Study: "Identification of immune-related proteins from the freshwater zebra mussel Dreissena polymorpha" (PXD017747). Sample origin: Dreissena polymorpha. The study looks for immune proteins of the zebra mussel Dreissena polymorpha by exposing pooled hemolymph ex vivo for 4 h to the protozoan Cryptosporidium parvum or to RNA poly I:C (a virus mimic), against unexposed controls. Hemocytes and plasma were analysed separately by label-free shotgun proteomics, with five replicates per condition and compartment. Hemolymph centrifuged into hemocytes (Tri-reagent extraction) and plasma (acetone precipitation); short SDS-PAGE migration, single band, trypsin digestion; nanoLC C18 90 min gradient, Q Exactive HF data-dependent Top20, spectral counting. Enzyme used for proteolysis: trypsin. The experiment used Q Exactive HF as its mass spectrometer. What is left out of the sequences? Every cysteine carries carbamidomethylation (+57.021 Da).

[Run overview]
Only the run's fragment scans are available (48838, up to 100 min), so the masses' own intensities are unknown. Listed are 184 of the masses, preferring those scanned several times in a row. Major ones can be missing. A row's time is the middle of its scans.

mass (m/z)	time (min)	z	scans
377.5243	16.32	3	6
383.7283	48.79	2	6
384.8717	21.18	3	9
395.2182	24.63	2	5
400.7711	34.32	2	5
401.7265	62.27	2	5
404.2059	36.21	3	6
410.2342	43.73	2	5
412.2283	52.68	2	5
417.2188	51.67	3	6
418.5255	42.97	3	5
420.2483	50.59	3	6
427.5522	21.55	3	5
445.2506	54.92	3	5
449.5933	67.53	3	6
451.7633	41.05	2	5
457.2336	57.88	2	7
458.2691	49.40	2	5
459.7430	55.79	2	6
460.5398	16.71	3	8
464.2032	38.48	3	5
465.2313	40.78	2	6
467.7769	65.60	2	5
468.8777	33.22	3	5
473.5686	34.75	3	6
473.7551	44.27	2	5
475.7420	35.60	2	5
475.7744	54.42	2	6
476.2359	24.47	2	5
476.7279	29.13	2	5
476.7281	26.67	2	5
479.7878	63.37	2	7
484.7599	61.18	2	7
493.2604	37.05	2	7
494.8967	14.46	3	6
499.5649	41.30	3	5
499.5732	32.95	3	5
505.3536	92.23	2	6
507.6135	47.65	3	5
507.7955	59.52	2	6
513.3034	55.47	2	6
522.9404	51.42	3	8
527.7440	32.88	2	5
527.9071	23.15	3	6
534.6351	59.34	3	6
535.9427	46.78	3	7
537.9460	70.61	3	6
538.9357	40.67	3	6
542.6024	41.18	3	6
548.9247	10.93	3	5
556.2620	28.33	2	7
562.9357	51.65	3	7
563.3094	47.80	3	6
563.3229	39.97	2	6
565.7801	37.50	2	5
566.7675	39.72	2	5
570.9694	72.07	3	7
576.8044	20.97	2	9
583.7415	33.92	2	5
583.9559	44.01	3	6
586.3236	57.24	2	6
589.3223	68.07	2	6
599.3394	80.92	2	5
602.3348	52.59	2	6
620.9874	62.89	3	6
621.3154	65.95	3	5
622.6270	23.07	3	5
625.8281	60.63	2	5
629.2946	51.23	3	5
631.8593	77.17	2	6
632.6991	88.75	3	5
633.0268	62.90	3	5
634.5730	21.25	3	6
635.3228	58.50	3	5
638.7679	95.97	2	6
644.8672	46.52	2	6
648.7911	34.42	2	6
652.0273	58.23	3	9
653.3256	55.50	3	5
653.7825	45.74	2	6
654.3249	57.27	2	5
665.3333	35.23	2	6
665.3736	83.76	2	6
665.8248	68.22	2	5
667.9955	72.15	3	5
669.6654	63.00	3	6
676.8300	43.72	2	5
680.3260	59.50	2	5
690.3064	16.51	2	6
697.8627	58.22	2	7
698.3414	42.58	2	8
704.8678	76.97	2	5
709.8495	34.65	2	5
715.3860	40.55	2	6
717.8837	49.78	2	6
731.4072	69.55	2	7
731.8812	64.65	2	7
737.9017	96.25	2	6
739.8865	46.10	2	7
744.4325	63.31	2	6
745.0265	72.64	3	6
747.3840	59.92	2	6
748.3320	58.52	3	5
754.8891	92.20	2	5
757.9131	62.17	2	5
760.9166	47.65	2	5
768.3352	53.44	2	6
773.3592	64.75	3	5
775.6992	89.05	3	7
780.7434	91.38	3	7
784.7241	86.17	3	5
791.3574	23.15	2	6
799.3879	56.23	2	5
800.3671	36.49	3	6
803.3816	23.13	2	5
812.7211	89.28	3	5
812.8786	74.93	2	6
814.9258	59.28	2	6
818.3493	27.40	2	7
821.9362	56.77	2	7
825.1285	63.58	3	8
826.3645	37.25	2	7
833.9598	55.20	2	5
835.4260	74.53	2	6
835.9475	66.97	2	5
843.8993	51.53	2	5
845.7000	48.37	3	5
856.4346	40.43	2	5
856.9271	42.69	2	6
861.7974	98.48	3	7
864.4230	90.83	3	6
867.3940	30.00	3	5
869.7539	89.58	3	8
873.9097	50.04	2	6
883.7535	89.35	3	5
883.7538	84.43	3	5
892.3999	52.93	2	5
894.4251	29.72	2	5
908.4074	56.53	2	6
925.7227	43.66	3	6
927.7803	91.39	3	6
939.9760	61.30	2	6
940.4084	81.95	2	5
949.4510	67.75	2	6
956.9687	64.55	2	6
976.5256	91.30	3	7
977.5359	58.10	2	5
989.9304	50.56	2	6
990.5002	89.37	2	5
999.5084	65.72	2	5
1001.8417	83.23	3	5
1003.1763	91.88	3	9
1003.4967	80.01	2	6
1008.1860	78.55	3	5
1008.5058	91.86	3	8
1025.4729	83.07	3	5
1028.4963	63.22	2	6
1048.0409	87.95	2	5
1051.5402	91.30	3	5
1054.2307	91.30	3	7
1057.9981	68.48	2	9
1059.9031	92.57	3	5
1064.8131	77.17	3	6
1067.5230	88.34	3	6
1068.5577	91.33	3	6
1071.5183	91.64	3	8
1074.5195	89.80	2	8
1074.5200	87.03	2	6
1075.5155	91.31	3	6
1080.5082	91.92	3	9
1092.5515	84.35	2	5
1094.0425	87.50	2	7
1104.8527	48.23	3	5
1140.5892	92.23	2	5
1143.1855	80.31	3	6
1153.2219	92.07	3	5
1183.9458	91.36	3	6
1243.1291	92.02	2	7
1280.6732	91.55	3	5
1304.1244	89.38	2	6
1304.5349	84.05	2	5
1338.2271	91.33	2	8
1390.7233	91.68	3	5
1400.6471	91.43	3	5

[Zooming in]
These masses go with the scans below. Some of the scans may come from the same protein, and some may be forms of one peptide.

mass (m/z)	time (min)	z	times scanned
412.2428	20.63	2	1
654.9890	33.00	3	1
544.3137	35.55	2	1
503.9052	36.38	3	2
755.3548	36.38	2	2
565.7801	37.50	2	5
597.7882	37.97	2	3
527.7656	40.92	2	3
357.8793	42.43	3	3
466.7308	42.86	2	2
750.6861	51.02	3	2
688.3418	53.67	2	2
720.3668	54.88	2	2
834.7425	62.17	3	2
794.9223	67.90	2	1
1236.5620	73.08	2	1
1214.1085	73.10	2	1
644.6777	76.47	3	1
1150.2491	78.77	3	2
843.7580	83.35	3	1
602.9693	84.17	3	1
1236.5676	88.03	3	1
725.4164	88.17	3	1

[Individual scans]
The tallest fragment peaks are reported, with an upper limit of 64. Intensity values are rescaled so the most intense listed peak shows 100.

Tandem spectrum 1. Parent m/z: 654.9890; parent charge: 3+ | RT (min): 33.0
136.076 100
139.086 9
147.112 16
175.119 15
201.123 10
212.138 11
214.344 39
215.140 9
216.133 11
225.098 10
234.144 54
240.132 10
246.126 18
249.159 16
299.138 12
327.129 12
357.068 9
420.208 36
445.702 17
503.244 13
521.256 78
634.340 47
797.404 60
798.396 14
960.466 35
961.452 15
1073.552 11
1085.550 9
Sequence: M(+15.99)KENQKDIYYITGESK (0.99)
From: Histidine kinase/HSP90-like ATPase domain-containing protein (DPMN_094843, A0A9D4L5F0)
Assignments: 136.076 = imm(Y); 147.112 = y1; 212.138 = b2-CH4SO; 215.140 = internal-IT; 216.133 = y2-H2O; 234.144 = y2; 420.208 = y4; 445.702 = b7^2+; 503.244 = y5-H2O; 521.256 = y5; 634.340 = y6; 797.404 = y7; 960.466 = y8; 1073.552 = y9

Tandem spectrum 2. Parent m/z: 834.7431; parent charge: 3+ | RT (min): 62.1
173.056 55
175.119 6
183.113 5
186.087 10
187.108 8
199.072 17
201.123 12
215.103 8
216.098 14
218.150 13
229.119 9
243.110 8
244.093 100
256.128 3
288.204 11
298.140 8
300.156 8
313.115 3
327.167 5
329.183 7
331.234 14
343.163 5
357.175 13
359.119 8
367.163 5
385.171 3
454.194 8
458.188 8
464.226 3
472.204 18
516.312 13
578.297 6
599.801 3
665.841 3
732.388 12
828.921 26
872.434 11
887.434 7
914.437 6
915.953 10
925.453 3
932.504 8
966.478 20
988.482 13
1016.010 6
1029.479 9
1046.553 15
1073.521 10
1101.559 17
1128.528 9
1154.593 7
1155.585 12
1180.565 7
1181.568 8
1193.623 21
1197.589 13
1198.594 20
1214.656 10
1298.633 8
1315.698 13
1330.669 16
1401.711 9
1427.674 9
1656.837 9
Sequence: DGAIDVTSSPSAAHFNSLSEGQLAK (0.99)
From: Cytosol aminopeptidase (DPMN_167154, A0A9D4IYI9)
Assignments: 173.056 = b2; 186.087 = internal-GQ; 187.108 = internal-DV-CO; 201.123 = y2-NH3; 215.103 = internal-DV; 216.098 = a3; 218.150 = y2; 229.119 = internal-ID; 244.093 = b3; 256.128 = internal-PSA; 300.156 = internal-AID; 327.167 = internal-PSAA; 329.183 = a4; 331.234 = y3; 343.163 = internal-SPSA; 357.175 = b4; 454.194 = b5-H2O; 464.226 = internal-PSAAH; 472.204 = b5; 516.312 = y5; 665.841 = y12^2+; 732.388 = y7; 828.921 = y16^2+; 872.434 = y17^2+; 915.953 = y18^2+; 932.504 = y9; 966.478 = y19^2+; 1016.010 = y20^2+; 1046.553 = y10; 1073.521 = y21^2+; 1193.623 = y11; 1330.669 = y12; 1401.711 = y13; 1656.837 = y16

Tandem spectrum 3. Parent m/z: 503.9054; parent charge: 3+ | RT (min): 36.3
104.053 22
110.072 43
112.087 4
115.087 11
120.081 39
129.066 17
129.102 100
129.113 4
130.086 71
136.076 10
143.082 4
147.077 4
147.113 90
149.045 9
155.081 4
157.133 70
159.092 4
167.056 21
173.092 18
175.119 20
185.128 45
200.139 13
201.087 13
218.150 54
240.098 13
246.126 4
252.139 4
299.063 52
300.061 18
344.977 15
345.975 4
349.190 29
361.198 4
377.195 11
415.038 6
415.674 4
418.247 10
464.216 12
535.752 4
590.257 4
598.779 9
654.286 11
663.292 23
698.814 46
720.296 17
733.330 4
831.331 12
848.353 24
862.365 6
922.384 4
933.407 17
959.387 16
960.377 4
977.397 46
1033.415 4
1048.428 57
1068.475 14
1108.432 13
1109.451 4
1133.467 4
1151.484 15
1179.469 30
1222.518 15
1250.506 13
Sequence: LAEQGERFDDMAK (0.99)
From: 14-3-3 domain-containing protein (DPMN_189858, A0A9D4IB75)
Assignments: 104.053 = imm(M); 112.087 = imm(R-NH3); 120.081 = imm(F); 129.102 = y1-H2O; 129.113 = imm(R); 130.086 = y1-NH3; 147.113 = y1; 157.133 = a2; 173.092 = internal-AE-CO; 185.128 = b2; 200.139 = y2-H2O; 201.087 = internal-AE; 218.150 = y2; 349.190 = y3; 464.216 = y4; 590.257 = y10-NH3^2+; 598.779 = y10^2+; 654.286 = y11-H2O^2+; 663.292 = y11^2+; 698.814 = y12^2+; 1068.475 = y9

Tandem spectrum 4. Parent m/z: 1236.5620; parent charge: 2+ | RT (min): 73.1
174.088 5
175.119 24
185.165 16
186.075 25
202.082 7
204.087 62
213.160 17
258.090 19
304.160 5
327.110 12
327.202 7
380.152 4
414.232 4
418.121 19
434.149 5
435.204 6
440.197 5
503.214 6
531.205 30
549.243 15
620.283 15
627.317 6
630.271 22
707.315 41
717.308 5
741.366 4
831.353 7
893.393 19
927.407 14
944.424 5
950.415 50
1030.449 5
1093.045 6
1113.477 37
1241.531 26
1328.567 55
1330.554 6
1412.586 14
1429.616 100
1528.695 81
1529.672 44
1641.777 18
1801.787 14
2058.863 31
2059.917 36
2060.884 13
Sequence: LVNSPCCIVTSQYGWSANMER (0.99)
From: Histidine kinase/HSP90-like ATPase domain-containing protein (DPMN_094843, A0A9D4L5F0)
Assignments: 174.088 = internal-NS-CO; 175.119 = y1; 185.165 = a2; 202.082 = internal-NS; 213.160 = b2; 258.090 = internal-PC; 304.160 = y2; 327.202 = b3; 414.232 = b4; 418.121 = internal-PCC; 434.149 = internal-CCI; 435.204 = y3; 531.205 = internal-PCCI; 549.243 = y4; 620.283 = y5; 630.271 = internal-PCCIV; 707.315 = y6; 831.353 = b7; 893.393 = y7; 927.407 = b8-NH3; 944.424 = b8; 950.415 = y8; 1113.477 = y9; 1241.531 = y10; 1328.567 = y11; 1412.586 = y12-NH3; 1429.616 = y12; 1528.695 = y13; 1641.777 = y14; 1801.787 = y15; 2058.863 = y17

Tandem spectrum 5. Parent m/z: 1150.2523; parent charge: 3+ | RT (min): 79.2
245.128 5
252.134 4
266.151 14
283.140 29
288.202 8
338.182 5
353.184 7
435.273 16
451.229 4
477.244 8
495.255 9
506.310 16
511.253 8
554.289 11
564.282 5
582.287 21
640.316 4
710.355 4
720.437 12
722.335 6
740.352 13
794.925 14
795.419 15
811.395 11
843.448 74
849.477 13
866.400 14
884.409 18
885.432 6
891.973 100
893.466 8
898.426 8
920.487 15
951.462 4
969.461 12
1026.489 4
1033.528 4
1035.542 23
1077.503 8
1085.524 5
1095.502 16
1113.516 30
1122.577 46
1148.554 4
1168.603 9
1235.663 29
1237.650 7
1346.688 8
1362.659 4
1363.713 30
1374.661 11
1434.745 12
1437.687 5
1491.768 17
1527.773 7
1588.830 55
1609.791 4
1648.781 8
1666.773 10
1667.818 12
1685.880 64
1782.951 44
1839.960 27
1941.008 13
Sequence: TGAPPASGTASAGSPGQLTGPPPGAQLSGEETLAFLR (0.99)
From: UV excision repair protein RAD23 (DPMN_084729, A0A9D4BJI7)
Assignments: 252.134 = internal-GPP; 266.151 = internal-APP; 283.140 = internal-PGQ; 288.202 = y2; 353.184 = internal-PPAS; 435.273 = y3; 451.229 = internal-PPGAQ; 477.244 = b6-H2O; 495.255 = b6; 506.310 = y4; 511.253 = internal-PPASGT; 554.289 = a7; 564.282 = b7-H2O; 582.287 = b7; 720.437 = y6; 722.335 = b9-H2O; 740.352 = b9; 794.925 = y15^2+; 795.419 = y15^2+ isotope; 811.395 = b10; 843.448 = y16^2+; 849.477 = y7; 891.973 = y17^2+; 898.426 = b11; 920.487 = y18^2+; 951.462 = b12-H2O; 969.461 = b12; 1026.489 = b13; 1035.542 = y9; 1085.524 = a14; 1095.502 = b14-H2O; 1113.516 = b14; 1122.577 = y10; 1168.603 = y23^2+; 1235.663 = y11; 1346.688 = y12-NH3; 1363.713 = y12; 1434.745 = y13; 1491.768 = y14; 1588.830 = y15; 1609.791 = b19; 1648.781 = b20-H2O; 1666.773 = b20; 1685.880 = y16; 1782.951 = y17; 1839.960 = y18; 1941.008 = y19

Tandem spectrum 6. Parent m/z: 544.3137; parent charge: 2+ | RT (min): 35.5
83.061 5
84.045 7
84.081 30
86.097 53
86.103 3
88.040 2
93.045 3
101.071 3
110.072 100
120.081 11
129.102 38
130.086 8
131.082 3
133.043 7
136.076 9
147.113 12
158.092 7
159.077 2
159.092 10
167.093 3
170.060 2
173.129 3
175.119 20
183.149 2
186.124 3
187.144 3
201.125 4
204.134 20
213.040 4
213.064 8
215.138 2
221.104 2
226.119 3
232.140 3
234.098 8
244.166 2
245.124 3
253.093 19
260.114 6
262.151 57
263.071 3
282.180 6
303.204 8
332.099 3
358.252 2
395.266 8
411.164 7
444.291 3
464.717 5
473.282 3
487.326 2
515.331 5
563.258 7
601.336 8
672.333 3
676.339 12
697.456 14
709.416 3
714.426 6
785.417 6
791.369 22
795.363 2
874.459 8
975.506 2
Sequence: M(+15.99)DKPLALVGK (0.99)
From: Cytosol aminopeptidase (DPMN_167154, A0A9D4IYI9)
Assignments: 84.081 = imm(K-NH3); 86.097 = imm(L/I); 88.040 = imm(D); 129.102 = y1-H2O; 130.086 = y1-NH3; 147.113 = y1; 186.124 = y2-H2O; 204.134 = y2; 244.166 = y5^2+; 263.071 = b2; 282.180 = internal-PLA; 303.204 = y3; 395.266 = internal-PLAL; 487.326 = y5; 672.333 = b6; 697.456 = y7; 785.417 = b7

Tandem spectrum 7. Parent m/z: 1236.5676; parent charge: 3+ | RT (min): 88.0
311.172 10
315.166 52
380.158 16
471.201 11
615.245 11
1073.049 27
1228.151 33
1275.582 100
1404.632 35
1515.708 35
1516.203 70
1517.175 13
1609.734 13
Sequence: unassigned

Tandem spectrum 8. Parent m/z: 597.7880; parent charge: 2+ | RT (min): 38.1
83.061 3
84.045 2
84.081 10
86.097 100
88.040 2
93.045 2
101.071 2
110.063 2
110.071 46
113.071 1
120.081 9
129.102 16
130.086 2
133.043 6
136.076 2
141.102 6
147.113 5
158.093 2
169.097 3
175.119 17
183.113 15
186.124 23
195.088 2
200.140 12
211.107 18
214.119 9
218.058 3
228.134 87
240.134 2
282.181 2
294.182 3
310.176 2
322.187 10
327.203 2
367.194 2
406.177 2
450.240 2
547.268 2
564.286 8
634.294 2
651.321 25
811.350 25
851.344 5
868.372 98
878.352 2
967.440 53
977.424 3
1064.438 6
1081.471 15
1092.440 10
Sequence: unknown

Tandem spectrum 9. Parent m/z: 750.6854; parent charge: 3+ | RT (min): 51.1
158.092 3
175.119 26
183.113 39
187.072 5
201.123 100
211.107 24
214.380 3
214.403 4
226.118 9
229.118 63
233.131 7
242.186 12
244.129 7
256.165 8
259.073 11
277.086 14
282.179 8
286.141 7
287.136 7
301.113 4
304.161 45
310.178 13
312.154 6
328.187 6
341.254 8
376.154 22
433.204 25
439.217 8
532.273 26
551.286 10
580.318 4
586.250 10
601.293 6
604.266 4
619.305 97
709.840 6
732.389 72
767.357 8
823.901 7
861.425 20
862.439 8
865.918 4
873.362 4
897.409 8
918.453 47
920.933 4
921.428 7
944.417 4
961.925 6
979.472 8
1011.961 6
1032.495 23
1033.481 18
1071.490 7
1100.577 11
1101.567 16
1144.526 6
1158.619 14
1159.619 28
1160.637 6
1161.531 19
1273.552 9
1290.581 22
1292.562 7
Sequence: EVVEM(+15.99)LDKEENGELSVEER (0.99)
From: 14-3-3 domain-containing protein (DPMN_189858, A0A9D4IB75)
Assignments: 158.092 = y1-NH3; 175.119 = y1; 187.072 = internal-GE; 201.123 = a2; 211.107 = b2-H2O; 229.118 = b2; 244.129 = internal-DK; 259.073 = internal-EM(+15.99)-H2O; 277.086 = internal-EM(+15.99); 287.136 = y2-NH3; 301.113 = internal-ENG; 304.161 = y2; 310.178 = b3-H2O; 328.187 = b3; 376.154 = internal-VEM(+15.99); 433.204 = y3; 439.217 = b4-H2O; 532.273 = y4; 586.250 = b5-H2O; 601.293 = y5-H2O; 604.266 = b5; 619.305 = y5; 709.840 = y12^2+; 732.389 = y6; 767.357 = y13^2+; 823.901 = y14^2+; 861.425 = y7; 897.409 = y15^2+; 918.453 = y8; 1032.495 = y9; 1161.531 = y10; 1273.552 = y11-NH3; 1290.581 = y11

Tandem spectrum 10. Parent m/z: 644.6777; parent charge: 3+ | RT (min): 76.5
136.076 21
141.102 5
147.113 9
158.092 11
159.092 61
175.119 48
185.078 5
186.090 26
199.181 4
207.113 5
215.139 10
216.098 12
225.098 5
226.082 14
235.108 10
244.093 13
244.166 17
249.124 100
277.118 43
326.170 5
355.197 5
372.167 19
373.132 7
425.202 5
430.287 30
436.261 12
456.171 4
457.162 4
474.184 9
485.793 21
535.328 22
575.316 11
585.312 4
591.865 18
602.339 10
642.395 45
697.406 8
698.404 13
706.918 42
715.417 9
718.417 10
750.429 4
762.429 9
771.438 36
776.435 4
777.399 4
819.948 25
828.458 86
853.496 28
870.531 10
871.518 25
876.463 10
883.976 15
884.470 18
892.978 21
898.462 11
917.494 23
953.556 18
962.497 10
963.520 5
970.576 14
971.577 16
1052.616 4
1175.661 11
Sequence: FENEETLVVGVLGDVRR (0.99)
From: Macroglobulin domain-containing protein (DPMN_022705, A0A9D4SCJ8)
Assignments: 158.092 = y1-NH3; 175.119 = y1; 215.139 = internal-TL; 216.098 = internal-EN-CO; 226.082 = internal-EN-H2O; 244.093 = internal-EN; 249.124 = a2; 277.118 = b2; 430.287 = y3; 436.261 = y8^2+; 474.184 = internal-NEET; 485.793 = y9^2+; 535.328 = y10^2+; 585.312 = y5-NH3; 591.865 = y11^2+; 602.339 = y5; 642.395 = y12^2+; 697.406 = y6-H2O; 698.404 = y6-NH3; 706.918 = y13^2+; 715.417 = y6; 762.429 = y14-H2O^2+; 771.438 = y14^2+; 819.948 = y15-NH3^2+; 828.458 = y15^2+; 853.496 = y8-H2O; 871.518 = y8; 883.976 = y16-H2O^2+; 884.470 = y16-NH3^2+; 892.978 = y16^2+; 953.556 = y9-NH3; 970.576 = y9; 971.577 = y9 isotope; 1052.616 = y10-NH3

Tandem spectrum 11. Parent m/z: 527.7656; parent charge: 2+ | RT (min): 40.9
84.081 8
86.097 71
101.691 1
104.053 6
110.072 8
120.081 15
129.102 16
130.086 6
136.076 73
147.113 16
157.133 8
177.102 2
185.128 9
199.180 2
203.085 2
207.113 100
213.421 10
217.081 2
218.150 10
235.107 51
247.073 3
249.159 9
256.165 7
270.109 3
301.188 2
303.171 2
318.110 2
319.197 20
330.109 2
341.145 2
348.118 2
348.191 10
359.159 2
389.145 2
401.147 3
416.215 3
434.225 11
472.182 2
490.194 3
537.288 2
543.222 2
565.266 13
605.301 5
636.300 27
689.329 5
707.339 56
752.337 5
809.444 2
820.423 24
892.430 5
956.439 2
Sequence: AYIAAMDTAK (0.99)
From: 14-3-3 domain-containing protein (DPMN_189858, A0A9D4IB75)
Assignments: 84.081 = imm(K-NH3); 86.097 = imm(L/I); 104.053 = imm(M); 129.102 = y1-H2O; 130.086 = y1-NH3; 136.076 = imm(Y); 147.113 = y1; 157.133 = internal-IA-CO; 185.128 = internal-IA; 203.085 = internal-AM; 207.113 = a2; 217.081 = internal-DT; 218.150 = y2; 235.107 = b2; 247.073 = internal-MD; 256.165 = internal-IAA; 301.188 = y3-H2O; 318.110 = internal-AMD; 319.197 = y3; 348.191 = b3; 416.215 = y4-H2O; 434.225 = y4; 565.266 = y5; 636.300 = y6; 689.329 = y7-H2O; 707.339 = y7; 820.423 = y8

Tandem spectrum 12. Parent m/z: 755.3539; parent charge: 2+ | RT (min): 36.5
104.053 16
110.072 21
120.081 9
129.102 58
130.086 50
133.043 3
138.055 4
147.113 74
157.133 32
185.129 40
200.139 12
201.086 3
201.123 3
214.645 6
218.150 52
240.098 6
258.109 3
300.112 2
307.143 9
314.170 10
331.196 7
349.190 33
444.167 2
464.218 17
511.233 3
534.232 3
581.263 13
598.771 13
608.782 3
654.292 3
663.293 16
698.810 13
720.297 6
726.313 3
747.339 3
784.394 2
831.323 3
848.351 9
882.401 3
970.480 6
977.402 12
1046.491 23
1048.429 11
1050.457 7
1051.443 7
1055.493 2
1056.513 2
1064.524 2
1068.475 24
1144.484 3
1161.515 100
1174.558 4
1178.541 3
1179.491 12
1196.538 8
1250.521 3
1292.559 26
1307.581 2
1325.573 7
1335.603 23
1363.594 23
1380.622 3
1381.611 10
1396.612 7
Same neutral mass as scan 3, at another charge and at about the same time. Shared peaks include that scan's y1, y2, y3, y4, y9, y10^2+, y11^2+ and y12^2+.
Sequence: LAEQGERFDDMAK (0.99)
From: 14-3-3 domain-containing protein (DPMN_189858, A0A9D4IB75)
Assignments: 104.053 = imm(M); 120.081 = imm(F); 129.102 = y1-H2O; 130.086 = y1-NH3; 147.113 = y1; 157.133 = a2; 185.129 = b2; 200.139 = y2-H2O; 201.086 = internal-AE; 201.123 = y2-NH3; 218.150 = y2; 240.098 = internal-EQ-H2O; 258.109 = internal-EQ; 314.170 = b3; 349.190 = y3; 464.218 = y4; 534.232 = internal-RFDD; 581.263 = b10^2+; 598.771 = y10^2+; 654.292 = y11-H2O^2+; 663.293 = y11^2+; 698.810 = y12^2+; 726.313 = y6; 784.394 = b7; 1046.491 = b9; 1050.457 = y9-H2O; 1051.443 = y9-NH3; 1068.475 = y9; 1144.484 = b10-NH3; 1161.515 = b10; 1196.538 = y10; 1292.559 = b11; 1325.573 = y11; 1335.603 = a12; 1363.594 = b12; 1396.612 = y12

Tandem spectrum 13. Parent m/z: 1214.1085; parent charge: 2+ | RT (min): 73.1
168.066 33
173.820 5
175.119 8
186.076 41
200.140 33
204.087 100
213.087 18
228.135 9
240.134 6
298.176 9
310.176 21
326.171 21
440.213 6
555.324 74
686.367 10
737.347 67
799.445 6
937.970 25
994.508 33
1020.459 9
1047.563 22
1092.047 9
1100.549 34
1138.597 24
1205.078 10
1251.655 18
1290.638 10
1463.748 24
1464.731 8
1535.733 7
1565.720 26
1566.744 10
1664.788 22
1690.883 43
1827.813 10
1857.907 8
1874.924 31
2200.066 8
Sequence: NLPDLPLEVRPYPADGPSGEYK (0.90)
From: Uncharacterized protein (DPMN_012308, A0A9D4N5A3)
Assignments: 200.140 = a2; 213.087 = internal-PD; 228.135 = b2; 310.176 = y2; 326.171 = internal-LPD; 440.213 = b4; 737.347 = y7; 937.970 = y17^2+; 994.508 = y18^2+; 1020.459 = y10; 1092.047 = y20-NH3^2+; 1100.549 = y20^2+; 1535.733 = y14; 1664.788 = y15; 1690.883 = b15; 1857.907 = y17-NH3; 1874.924 = y17; 2200.066 = y20

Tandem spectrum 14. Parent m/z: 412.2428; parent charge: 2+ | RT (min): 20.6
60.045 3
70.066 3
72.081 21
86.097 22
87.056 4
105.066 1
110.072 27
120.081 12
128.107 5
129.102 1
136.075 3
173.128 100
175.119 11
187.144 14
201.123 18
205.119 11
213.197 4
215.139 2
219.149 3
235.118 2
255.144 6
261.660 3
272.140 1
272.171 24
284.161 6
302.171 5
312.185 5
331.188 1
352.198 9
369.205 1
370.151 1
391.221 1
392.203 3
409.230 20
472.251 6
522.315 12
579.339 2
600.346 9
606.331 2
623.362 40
Sequence: SITIHPR (0.99)
From: Peptidase S1 domain-containing protein (DPMN_016814, A0A9D4NFA6)
Assignments: 60.045 = a1; 70.066 = imm(P); 86.097 = imm(L/I); 110.072 = imm(H); 173.128 = a2; 175.119 = y1; 187.144 = internal-IT-CO; 201.123 = b2; 215.139 = internal-IT; 235.118 = internal-HP; 255.144 = y2-NH3; 261.660 = y4^2+; 272.171 = y2; 284.161 = b3-H2O; 302.171 = b3; 312.185 = y5^2+; 352.198 = internal-TIH; 391.221 = y3-H2O; 392.203 = y3-NH3; 409.230 = y3; 522.315 = y4; 606.331 = y5-NH3; 623.362 = y5

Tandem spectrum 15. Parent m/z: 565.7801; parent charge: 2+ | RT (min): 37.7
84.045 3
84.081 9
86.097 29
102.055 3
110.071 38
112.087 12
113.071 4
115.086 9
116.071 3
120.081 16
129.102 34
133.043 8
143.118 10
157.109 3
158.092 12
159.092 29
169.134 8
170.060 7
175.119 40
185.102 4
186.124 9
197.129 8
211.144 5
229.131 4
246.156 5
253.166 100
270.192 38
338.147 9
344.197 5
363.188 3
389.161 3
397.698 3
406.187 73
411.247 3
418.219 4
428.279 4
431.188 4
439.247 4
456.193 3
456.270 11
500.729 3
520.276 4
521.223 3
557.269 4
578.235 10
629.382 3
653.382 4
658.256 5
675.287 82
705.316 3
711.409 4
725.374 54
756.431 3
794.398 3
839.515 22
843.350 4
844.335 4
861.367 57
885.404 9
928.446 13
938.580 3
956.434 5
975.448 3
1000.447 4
Sequence: unidentified

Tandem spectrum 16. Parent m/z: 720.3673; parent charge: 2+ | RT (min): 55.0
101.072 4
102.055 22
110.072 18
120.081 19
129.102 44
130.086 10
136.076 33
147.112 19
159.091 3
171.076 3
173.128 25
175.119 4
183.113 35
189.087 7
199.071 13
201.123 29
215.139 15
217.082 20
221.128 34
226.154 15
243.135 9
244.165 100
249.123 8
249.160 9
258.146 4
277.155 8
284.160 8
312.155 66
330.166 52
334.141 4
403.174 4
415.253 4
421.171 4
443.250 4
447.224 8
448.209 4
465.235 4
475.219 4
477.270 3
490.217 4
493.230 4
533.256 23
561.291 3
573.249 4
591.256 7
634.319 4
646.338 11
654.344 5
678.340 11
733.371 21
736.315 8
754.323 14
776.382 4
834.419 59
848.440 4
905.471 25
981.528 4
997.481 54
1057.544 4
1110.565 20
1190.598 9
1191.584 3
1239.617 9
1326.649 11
Sequence: ISELYTSLSSDPK (0.99)
From: Uncharacterized protein (DPMN_012308, A0A9D4N5A3)
Assignments: 102.055 = imm(E); 129.102 = y1-H2O; 130.086 = y1-NH3; 136.076 = imm(Y); 147.112 = y1; 171.076 = internal-TS-H2O; 173.128 = a2; 183.113 = b2-H2O; 189.087 = internal-TS; 199.071 = internal-SE-H2O; 201.123 = b2; 215.139 = internal-EL-CO; 217.082 = internal-SE; 226.154 = y2-H2O; 243.135 = internal-EL; 244.165 = y2; 249.160 = internal-LY-CO; 277.155 = internal-LY; 312.155 = b3-H2O; 330.166 = b3; 415.253 = a4; 443.250 = b4; 465.235 = internal-LYTS; 493.230 = internal-SELY; 533.256 = y5; 646.338 = y6; 733.371 = y7; 776.382 = b7-H2O; 834.419 = y8; 997.481 = y9; 1110.565 = y10; 1239.617 = y11; 1326.649 = y12
Probable co-eluting peptide: TFDGIGGLSGGGATTK [z=2] - 249.123 = b2; 421.171 = b4; 477.270 = y5; 678.340 = y8; 905.471 = y11; 1190.598 = y14

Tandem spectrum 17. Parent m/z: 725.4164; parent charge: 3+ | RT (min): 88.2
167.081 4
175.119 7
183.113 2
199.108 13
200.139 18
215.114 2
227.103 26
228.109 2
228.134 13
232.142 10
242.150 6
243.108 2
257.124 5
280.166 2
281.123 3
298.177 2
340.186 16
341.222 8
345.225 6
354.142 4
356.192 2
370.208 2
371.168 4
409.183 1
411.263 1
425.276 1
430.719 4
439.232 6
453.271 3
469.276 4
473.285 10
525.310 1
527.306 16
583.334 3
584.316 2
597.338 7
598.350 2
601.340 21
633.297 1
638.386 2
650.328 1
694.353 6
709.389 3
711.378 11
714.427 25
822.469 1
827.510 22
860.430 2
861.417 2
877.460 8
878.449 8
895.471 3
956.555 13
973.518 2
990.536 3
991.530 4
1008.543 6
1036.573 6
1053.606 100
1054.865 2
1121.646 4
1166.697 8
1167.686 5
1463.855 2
Sequence: NLLQQNPSLLPELLQQIGR (0.99)
From: UV excision repair protein RAD23 (DPMN_084729, A0A9D4BJI7)
Assignments: 175.119 = y1; 199.108 = internal-PE-CO; 200.139 = a2; 215.114 = y2-NH3; 227.103 = internal-PE; 228.134 = b2; 232.142 = y2; 242.150 = internal-LQ; 243.108 = internal-QN; 257.124 = internal-QQ; 280.166 = internal-PSL-H2O; 298.177 = internal-PSL; 340.186 = internal-LPE; 341.222 = b3; 345.225 = y3; 370.208 = internal-LQQ; 371.168 = internal-QQN; 411.263 = internal-PSLL; 453.271 = internal-LLPE; 469.276 = b4; 473.285 = y4; 527.306 = y9^2+; 584.316 = y5-NH3; 597.338 = b5; 601.340 = y5; 694.353 = b6-NH3; 709.389 = internal-PELLQQ; 711.378 = b6; 714.427 = y6; 827.510 = y7; 877.460 = b8-H2O; 878.449 = b8-NH3; 895.471 = b8; 956.555 = y8; 990.536 = b9-H2O; 991.530 = b9-NH3; 1008.543 = b9; 1036.573 = y9-NH3; 1053.606 = y9; 1121.646 = b10; 1166.697 = y10; 1463.855 = y13

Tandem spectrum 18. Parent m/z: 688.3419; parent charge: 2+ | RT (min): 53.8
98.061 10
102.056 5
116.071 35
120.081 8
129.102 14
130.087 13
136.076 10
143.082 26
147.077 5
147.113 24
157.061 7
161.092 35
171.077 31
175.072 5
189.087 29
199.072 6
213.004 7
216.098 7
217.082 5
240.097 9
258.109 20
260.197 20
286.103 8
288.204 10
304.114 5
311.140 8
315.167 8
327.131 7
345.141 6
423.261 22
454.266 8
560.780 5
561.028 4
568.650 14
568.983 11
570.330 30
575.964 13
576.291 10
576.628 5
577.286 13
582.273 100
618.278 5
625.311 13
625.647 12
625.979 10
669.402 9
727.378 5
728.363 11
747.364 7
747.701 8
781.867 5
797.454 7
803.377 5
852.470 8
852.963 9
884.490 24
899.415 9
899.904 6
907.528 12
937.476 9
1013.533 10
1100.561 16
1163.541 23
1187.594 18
Sequence: STSSESQVFYLK (0.99)
From: 14-3-3 domain-containing protein (DPMN_189858, A0A9D4IB75)
Assignments: 102.056 = imm(E); 120.081 = imm(F); 129.102 = y1-H2O; 130.087 = y1-NH3; 136.076 = imm(Y); 147.113 = y1; 161.092 = a2; 171.077 = b2-H2O; 189.087 = b2; 258.109 = b3-H2O; 260.197 = y2; 286.103 = internal-SSE-H2O; 304.114 = internal-SSE; 315.167 = internal-SQV; 345.141 = b4-H2O; 423.261 = y3; 570.330 = y4; 669.402 = y5; 797.454 = y6; 884.490 = y7; 1013.533 = y8; 1100.561 = y9; 1187.594 = y10

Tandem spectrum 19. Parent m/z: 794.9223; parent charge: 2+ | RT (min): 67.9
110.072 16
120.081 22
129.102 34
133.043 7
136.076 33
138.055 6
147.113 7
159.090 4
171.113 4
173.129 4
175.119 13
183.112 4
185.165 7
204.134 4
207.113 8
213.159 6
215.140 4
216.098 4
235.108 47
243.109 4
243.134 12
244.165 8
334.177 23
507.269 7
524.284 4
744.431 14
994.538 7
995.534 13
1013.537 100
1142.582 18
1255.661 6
Sequence: YAVLEPGDNLVGSVR (0.90)
From: Uncharacterized protein (DPMN_008189, A0A9D4MYS3)
Assignments: 136.076 = imm(Y); 171.113 = internal-AV; 175.119 = y1; 185.165 = internal-VL-CO; 207.113 = a2; 213.159 = internal-VL; 215.140 = internal-LE-CO; 235.108 = b2; 243.134 = internal-LE; 334.177 = b3; 507.269 = y10^2+; 744.431 = y7; 995.534 = y10-H2O; 1013.537 = y10; 1142.582 = y11; 1255.661 = y12

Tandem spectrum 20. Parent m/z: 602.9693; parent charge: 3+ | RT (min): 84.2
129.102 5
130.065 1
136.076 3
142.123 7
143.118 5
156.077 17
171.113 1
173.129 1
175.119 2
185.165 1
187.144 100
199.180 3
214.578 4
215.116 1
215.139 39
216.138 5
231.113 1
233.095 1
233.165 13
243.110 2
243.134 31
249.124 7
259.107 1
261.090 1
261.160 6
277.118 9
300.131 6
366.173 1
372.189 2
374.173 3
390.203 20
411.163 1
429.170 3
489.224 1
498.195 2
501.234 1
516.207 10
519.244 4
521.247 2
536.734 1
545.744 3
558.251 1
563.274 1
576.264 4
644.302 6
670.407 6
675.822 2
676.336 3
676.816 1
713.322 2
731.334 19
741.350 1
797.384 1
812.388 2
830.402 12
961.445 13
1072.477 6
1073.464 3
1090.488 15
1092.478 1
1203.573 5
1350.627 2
Sequence: TIIEFIEMVSKSEGSH (0.99)
From: Cytosol aminopeptidase (DPMN_167154, A0A9D4IYI9)
Assignments: 156.077 = y1; 187.144 = a2; 215.139 = b2; 233.095 = internal-EM-CO; 233.165 = internal-FI-CO; 243.110 = y2; 243.134 = internal-IE; 249.124 = internal-EF-CO; 259.107 = internal-EF-H2O; 261.090 = internal-EM; 261.160 = internal-FI; 277.118 = internal-EF; 300.131 = y3; 366.173 = y7^2+; 374.173 = internal-IEM; 390.203 = internal-IEF; 411.163 = y4-H2O; 429.170 = y4; 498.195 = y5-H2O; 516.207 = y5; 519.244 = internal-EFIE; 521.247 = internal-FIEM; 545.744 = y10^2+; 644.302 = y6; 675.822 = y12^2+; 713.322 = y7-H2O; 731.334 = y7; 812.388 = y8-H2O; 830.402 = y8; 961.445 = y9; 1072.477 = y10-H2O; 1073.464 = y10-NH3; 1090.488 = y10; 1203.573 = y11; 1350.627 = y12

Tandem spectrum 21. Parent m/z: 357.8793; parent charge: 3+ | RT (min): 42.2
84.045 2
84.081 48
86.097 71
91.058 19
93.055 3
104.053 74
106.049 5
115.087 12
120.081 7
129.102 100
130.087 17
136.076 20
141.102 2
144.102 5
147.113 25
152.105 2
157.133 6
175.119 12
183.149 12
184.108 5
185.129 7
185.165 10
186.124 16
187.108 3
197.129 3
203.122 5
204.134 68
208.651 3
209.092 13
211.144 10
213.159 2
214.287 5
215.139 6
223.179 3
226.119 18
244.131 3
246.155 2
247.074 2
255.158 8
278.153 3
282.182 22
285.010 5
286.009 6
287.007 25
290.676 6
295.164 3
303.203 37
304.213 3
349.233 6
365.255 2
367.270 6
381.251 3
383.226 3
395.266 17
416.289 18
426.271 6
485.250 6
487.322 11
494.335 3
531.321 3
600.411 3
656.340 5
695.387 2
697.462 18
Relative to scan 6, this peptide measures about 16.00 Da lighter. Recurring here: that scan's y1, y2, y3, y5 and y7. Shifted by that mass: that scan's b2 to 247.074, b6 to 656.340.
Sequence: MDKPLALVGK (0.99)
From: Cytosol aminopeptidase (DPMN_167154, A0A9D4IYI9)
Assignments: 84.081 = imm(K-NH3); 86.097 = imm(L/I); 104.053 = imm(M); 129.102 = y1-H2O; 130.087 = y1-NH3; 147.113 = y1; 152.105 = y3^2+; 157.133 = internal-LA-CO; 183.149 = internal-PL-CO; 185.129 = internal-LA; 185.165 = internal-LV-CO; 186.124 = y2-H2O; 187.108 = y2-NH3; 204.134 = y2; 208.651 = y4^2+; 211.144 = internal-PL; 213.159 = internal-LV; 244.131 = internal-DK; 247.074 = b2; 282.182 = internal-PLA; 303.203 = y3; 349.233 = y7^2+; 395.266 = internal-PLAL; 416.289 = y4; 487.322 = y5; 494.335 = internal-PLALV; 600.411 = y6; 656.340 = b6; 697.462 = y7

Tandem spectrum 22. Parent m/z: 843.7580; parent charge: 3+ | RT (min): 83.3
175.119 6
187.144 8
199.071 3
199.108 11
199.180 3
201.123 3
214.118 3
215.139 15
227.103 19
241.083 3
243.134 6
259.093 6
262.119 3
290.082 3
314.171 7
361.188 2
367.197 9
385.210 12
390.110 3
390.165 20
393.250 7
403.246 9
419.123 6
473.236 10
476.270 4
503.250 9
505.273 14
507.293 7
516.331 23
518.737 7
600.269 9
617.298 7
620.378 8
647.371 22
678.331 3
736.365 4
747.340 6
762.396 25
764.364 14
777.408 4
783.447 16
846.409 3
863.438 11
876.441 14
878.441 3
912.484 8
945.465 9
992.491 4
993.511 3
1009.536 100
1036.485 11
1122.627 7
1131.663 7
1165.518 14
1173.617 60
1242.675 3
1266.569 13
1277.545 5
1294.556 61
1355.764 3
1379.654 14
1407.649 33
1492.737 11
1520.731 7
Sequence: RVFIMDNCEELIPEYLNFVK (0.99)
From: Histidine kinase/HSP90-like ATPase domain-containing protein (DPMN_094843, A0A9D4L5F0)
Assignments: 199.108 = internal-PE-CO; 215.139 = internal-EL-CO; 227.103 = internal-PE; 241.083 = internal-EE-H2O; 243.134 = internal-EL; 259.093 = internal-EE; 262.119 = internal-NF; 290.082 = internal-CE; 361.188 = internal-NFV; 390.110 = internal-DNC; 390.165 = internal-PEY; 393.250 = y3; 403.246 = b3; 419.123 = internal-CEE; 503.250 = internal-IPEY; 505.273 = y8^2+; 507.293 = y4; 516.331 = b4; 518.737 = b8^2+; 617.298 = internal-PEYLN; 620.378 = y5; 647.371 = b5; 762.396 = b6; 764.364 = internal-PEYLNF; 783.447 = y6; 876.441 = b7; 912.484 = y7; 1009.536 = y8; 1122.627 = y9; 1165.518 = b9; 1266.569 = a10; 1294.556 = b10; 1379.654 = a11; 1407.649 = b11; 1492.737 = a12; 1520.731 = b12

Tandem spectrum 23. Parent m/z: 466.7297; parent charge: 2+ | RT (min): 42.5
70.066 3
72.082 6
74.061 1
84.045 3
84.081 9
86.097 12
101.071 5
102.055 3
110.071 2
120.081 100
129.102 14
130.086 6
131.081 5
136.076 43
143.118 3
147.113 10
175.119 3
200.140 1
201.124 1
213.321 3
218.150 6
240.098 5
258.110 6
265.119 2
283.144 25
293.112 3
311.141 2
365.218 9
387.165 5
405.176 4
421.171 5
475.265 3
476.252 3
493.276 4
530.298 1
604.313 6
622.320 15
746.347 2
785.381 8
Sequence: FYEQFAK (0.99)
From: Histidine kinase/HSP90-like ATPase domain-containing protein (DPMN_094843, A0A9D4L5F0)
Assignments: 84.045 = imm(E-H2O); 84.081 = imm(K-NH3); 101.071 = imm(Q); 102.055 = imm(E); 120.081 = imm(F); 129.102 = y1-H2O; 130.086 = y1-NH3; 136.076 = imm(Y); 147.113 = y1; 200.140 = y2-H2O; 201.124 = y2-NH3; 218.150 = y2; 240.098 = internal-EQ-H2O; 258.110 = internal-EQ; 265.119 = internal-YE-CO; 283.144 = a2; 293.112 = internal-YE; 311.141 = b2; 365.218 = y3; 387.165 = internal-EQF-H2O; 405.176 = internal-EQF; 421.171 = internal-YEQ; 475.265 = y4-H2O; 476.252 = y4-NH3; 493.276 = y4; 604.313 = y5-H2O; 622.320 = y5; 785.381 = y6

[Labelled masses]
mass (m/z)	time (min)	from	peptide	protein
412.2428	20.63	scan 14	SITIHPR	Peptidase S1 domain-containing protein (A0A9D4NFA6)
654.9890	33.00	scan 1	M(+15.99)KENQKDIYYITGESK	Histidine kinase/HSP90-like ATPase domain-containing protein (A0A9D4L5F0)
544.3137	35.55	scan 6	M(+15.99)DKPLALVGK	Cytosol aminopeptidase (A0A9D4IYI9)
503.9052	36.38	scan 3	LAEQGERFDDMAK	14-3-3 domain-containing protein (A0A9D4IB75)
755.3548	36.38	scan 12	LAEQGERFDDMAK	14-3-3 domain-containing protein (A0A9D4IB75)
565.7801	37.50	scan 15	unlabelled	-
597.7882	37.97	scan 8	unlabelled	-
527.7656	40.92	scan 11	AYIAAMDTAK	14-3-3 domain-containing protein (A0A9D4IB75)
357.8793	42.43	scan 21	MDKPLALVGK	Cytosol aminopeptidase (A0A9D4IYI9)
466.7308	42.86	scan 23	FYEQFAK	Histidine kinase/HSP90-like ATPase domain-containing protein (A0A9D4L5F0)
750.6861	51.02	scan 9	EVVEM(+15.99)LDKEENGELSVEER	14-3-3 domain-containing protein (A0A9D4IB75)
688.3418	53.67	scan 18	STSSESQVFYLK	14-3-3 domain-containing protein (A0A9D4IB75)
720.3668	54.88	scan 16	ISELYTSLSSDPK	Uncharacterized protein (A0A9D4N5A3)
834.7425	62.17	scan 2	DGAIDVTSSPSAAHFNSLSEGQLAK	Cytosol aminopeptidase (A0A9D4IYI9)
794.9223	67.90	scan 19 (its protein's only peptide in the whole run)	YAVLEPGDNLVGSVR	Uncharacterized protein (A0A9D4MYS3) (rests on one peptide)
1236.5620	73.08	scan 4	LVNSPCCIVTSQYGWSANMER	Histidine kinase/HSP90-like ATPase domain-containing protein (A0A9D4L5F0)
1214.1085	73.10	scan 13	NLPDLPLEVRPYPADGPSGEYK	Uncharacterized protein (A0A9D4N5A3)
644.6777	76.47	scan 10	FENEETLVVGVLGDVRR	Macroglobulin domain-containing protein (A0A9D4SCJ8)
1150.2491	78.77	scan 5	TGAPPASGTASAGSPGQLTGPPPGAQLSGEETLAFLR	UV excision repair protein RAD23 (A0A9D4BJI7)
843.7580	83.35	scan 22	RVFIMDNCEELIPEYLNFVK	Histidine kinase/HSP90-like ATPase domain-containing protein (A0A9D4L5F0)
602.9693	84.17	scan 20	TIIEFIEMVSKSEGSH	Cytosol aminopeptidase (A0A9D4IYI9)
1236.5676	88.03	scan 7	unlabelled	-
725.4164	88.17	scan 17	NLLQQNPSLLPELLQQIGR	UV excision repair protein RAD23 (A0A9D4BJI7)

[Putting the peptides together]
- Scans 1, 4, 22 and 23: 4 peptides of Histidine kinase/HSP90-like ATPase domain-containing protein (DPMN_094843, A0A9D4L5F0). These scans cover residues 357-376, 427-433, 474-489 and 582-602 of its 724 residues.
- Scans 2, 6, 20 and 21: 3 peptides of Cytosol aminopeptidase (DPMN_167154, A0A9D4IYI9). These scans cover residues 16-40, 256-265 and 490-505 of its 505 residues.
- Scans 3, 9, 11, 12 and 18: 4 peptides of 14-3-3 domain-containing protein (DPMN_189858, A0A9D4IB75). These scans cover residues 13-25, 29-47, 116-127 and 155-164 of its 248 residues.
- Scans 5 and 17: 2 peptides of UV excision repair protein RAD23 (DPMN_084729, A0A9D4BJI7). These scans cover residues 248-284 and 294-312 of its 404 residues.
- Scans 13 and 16: 2 peptides of Uncharacterized protein (DPMN_012308, A0A9D4N5A3). These scans cover residues 326-338 and 368-389 of its 451 residues.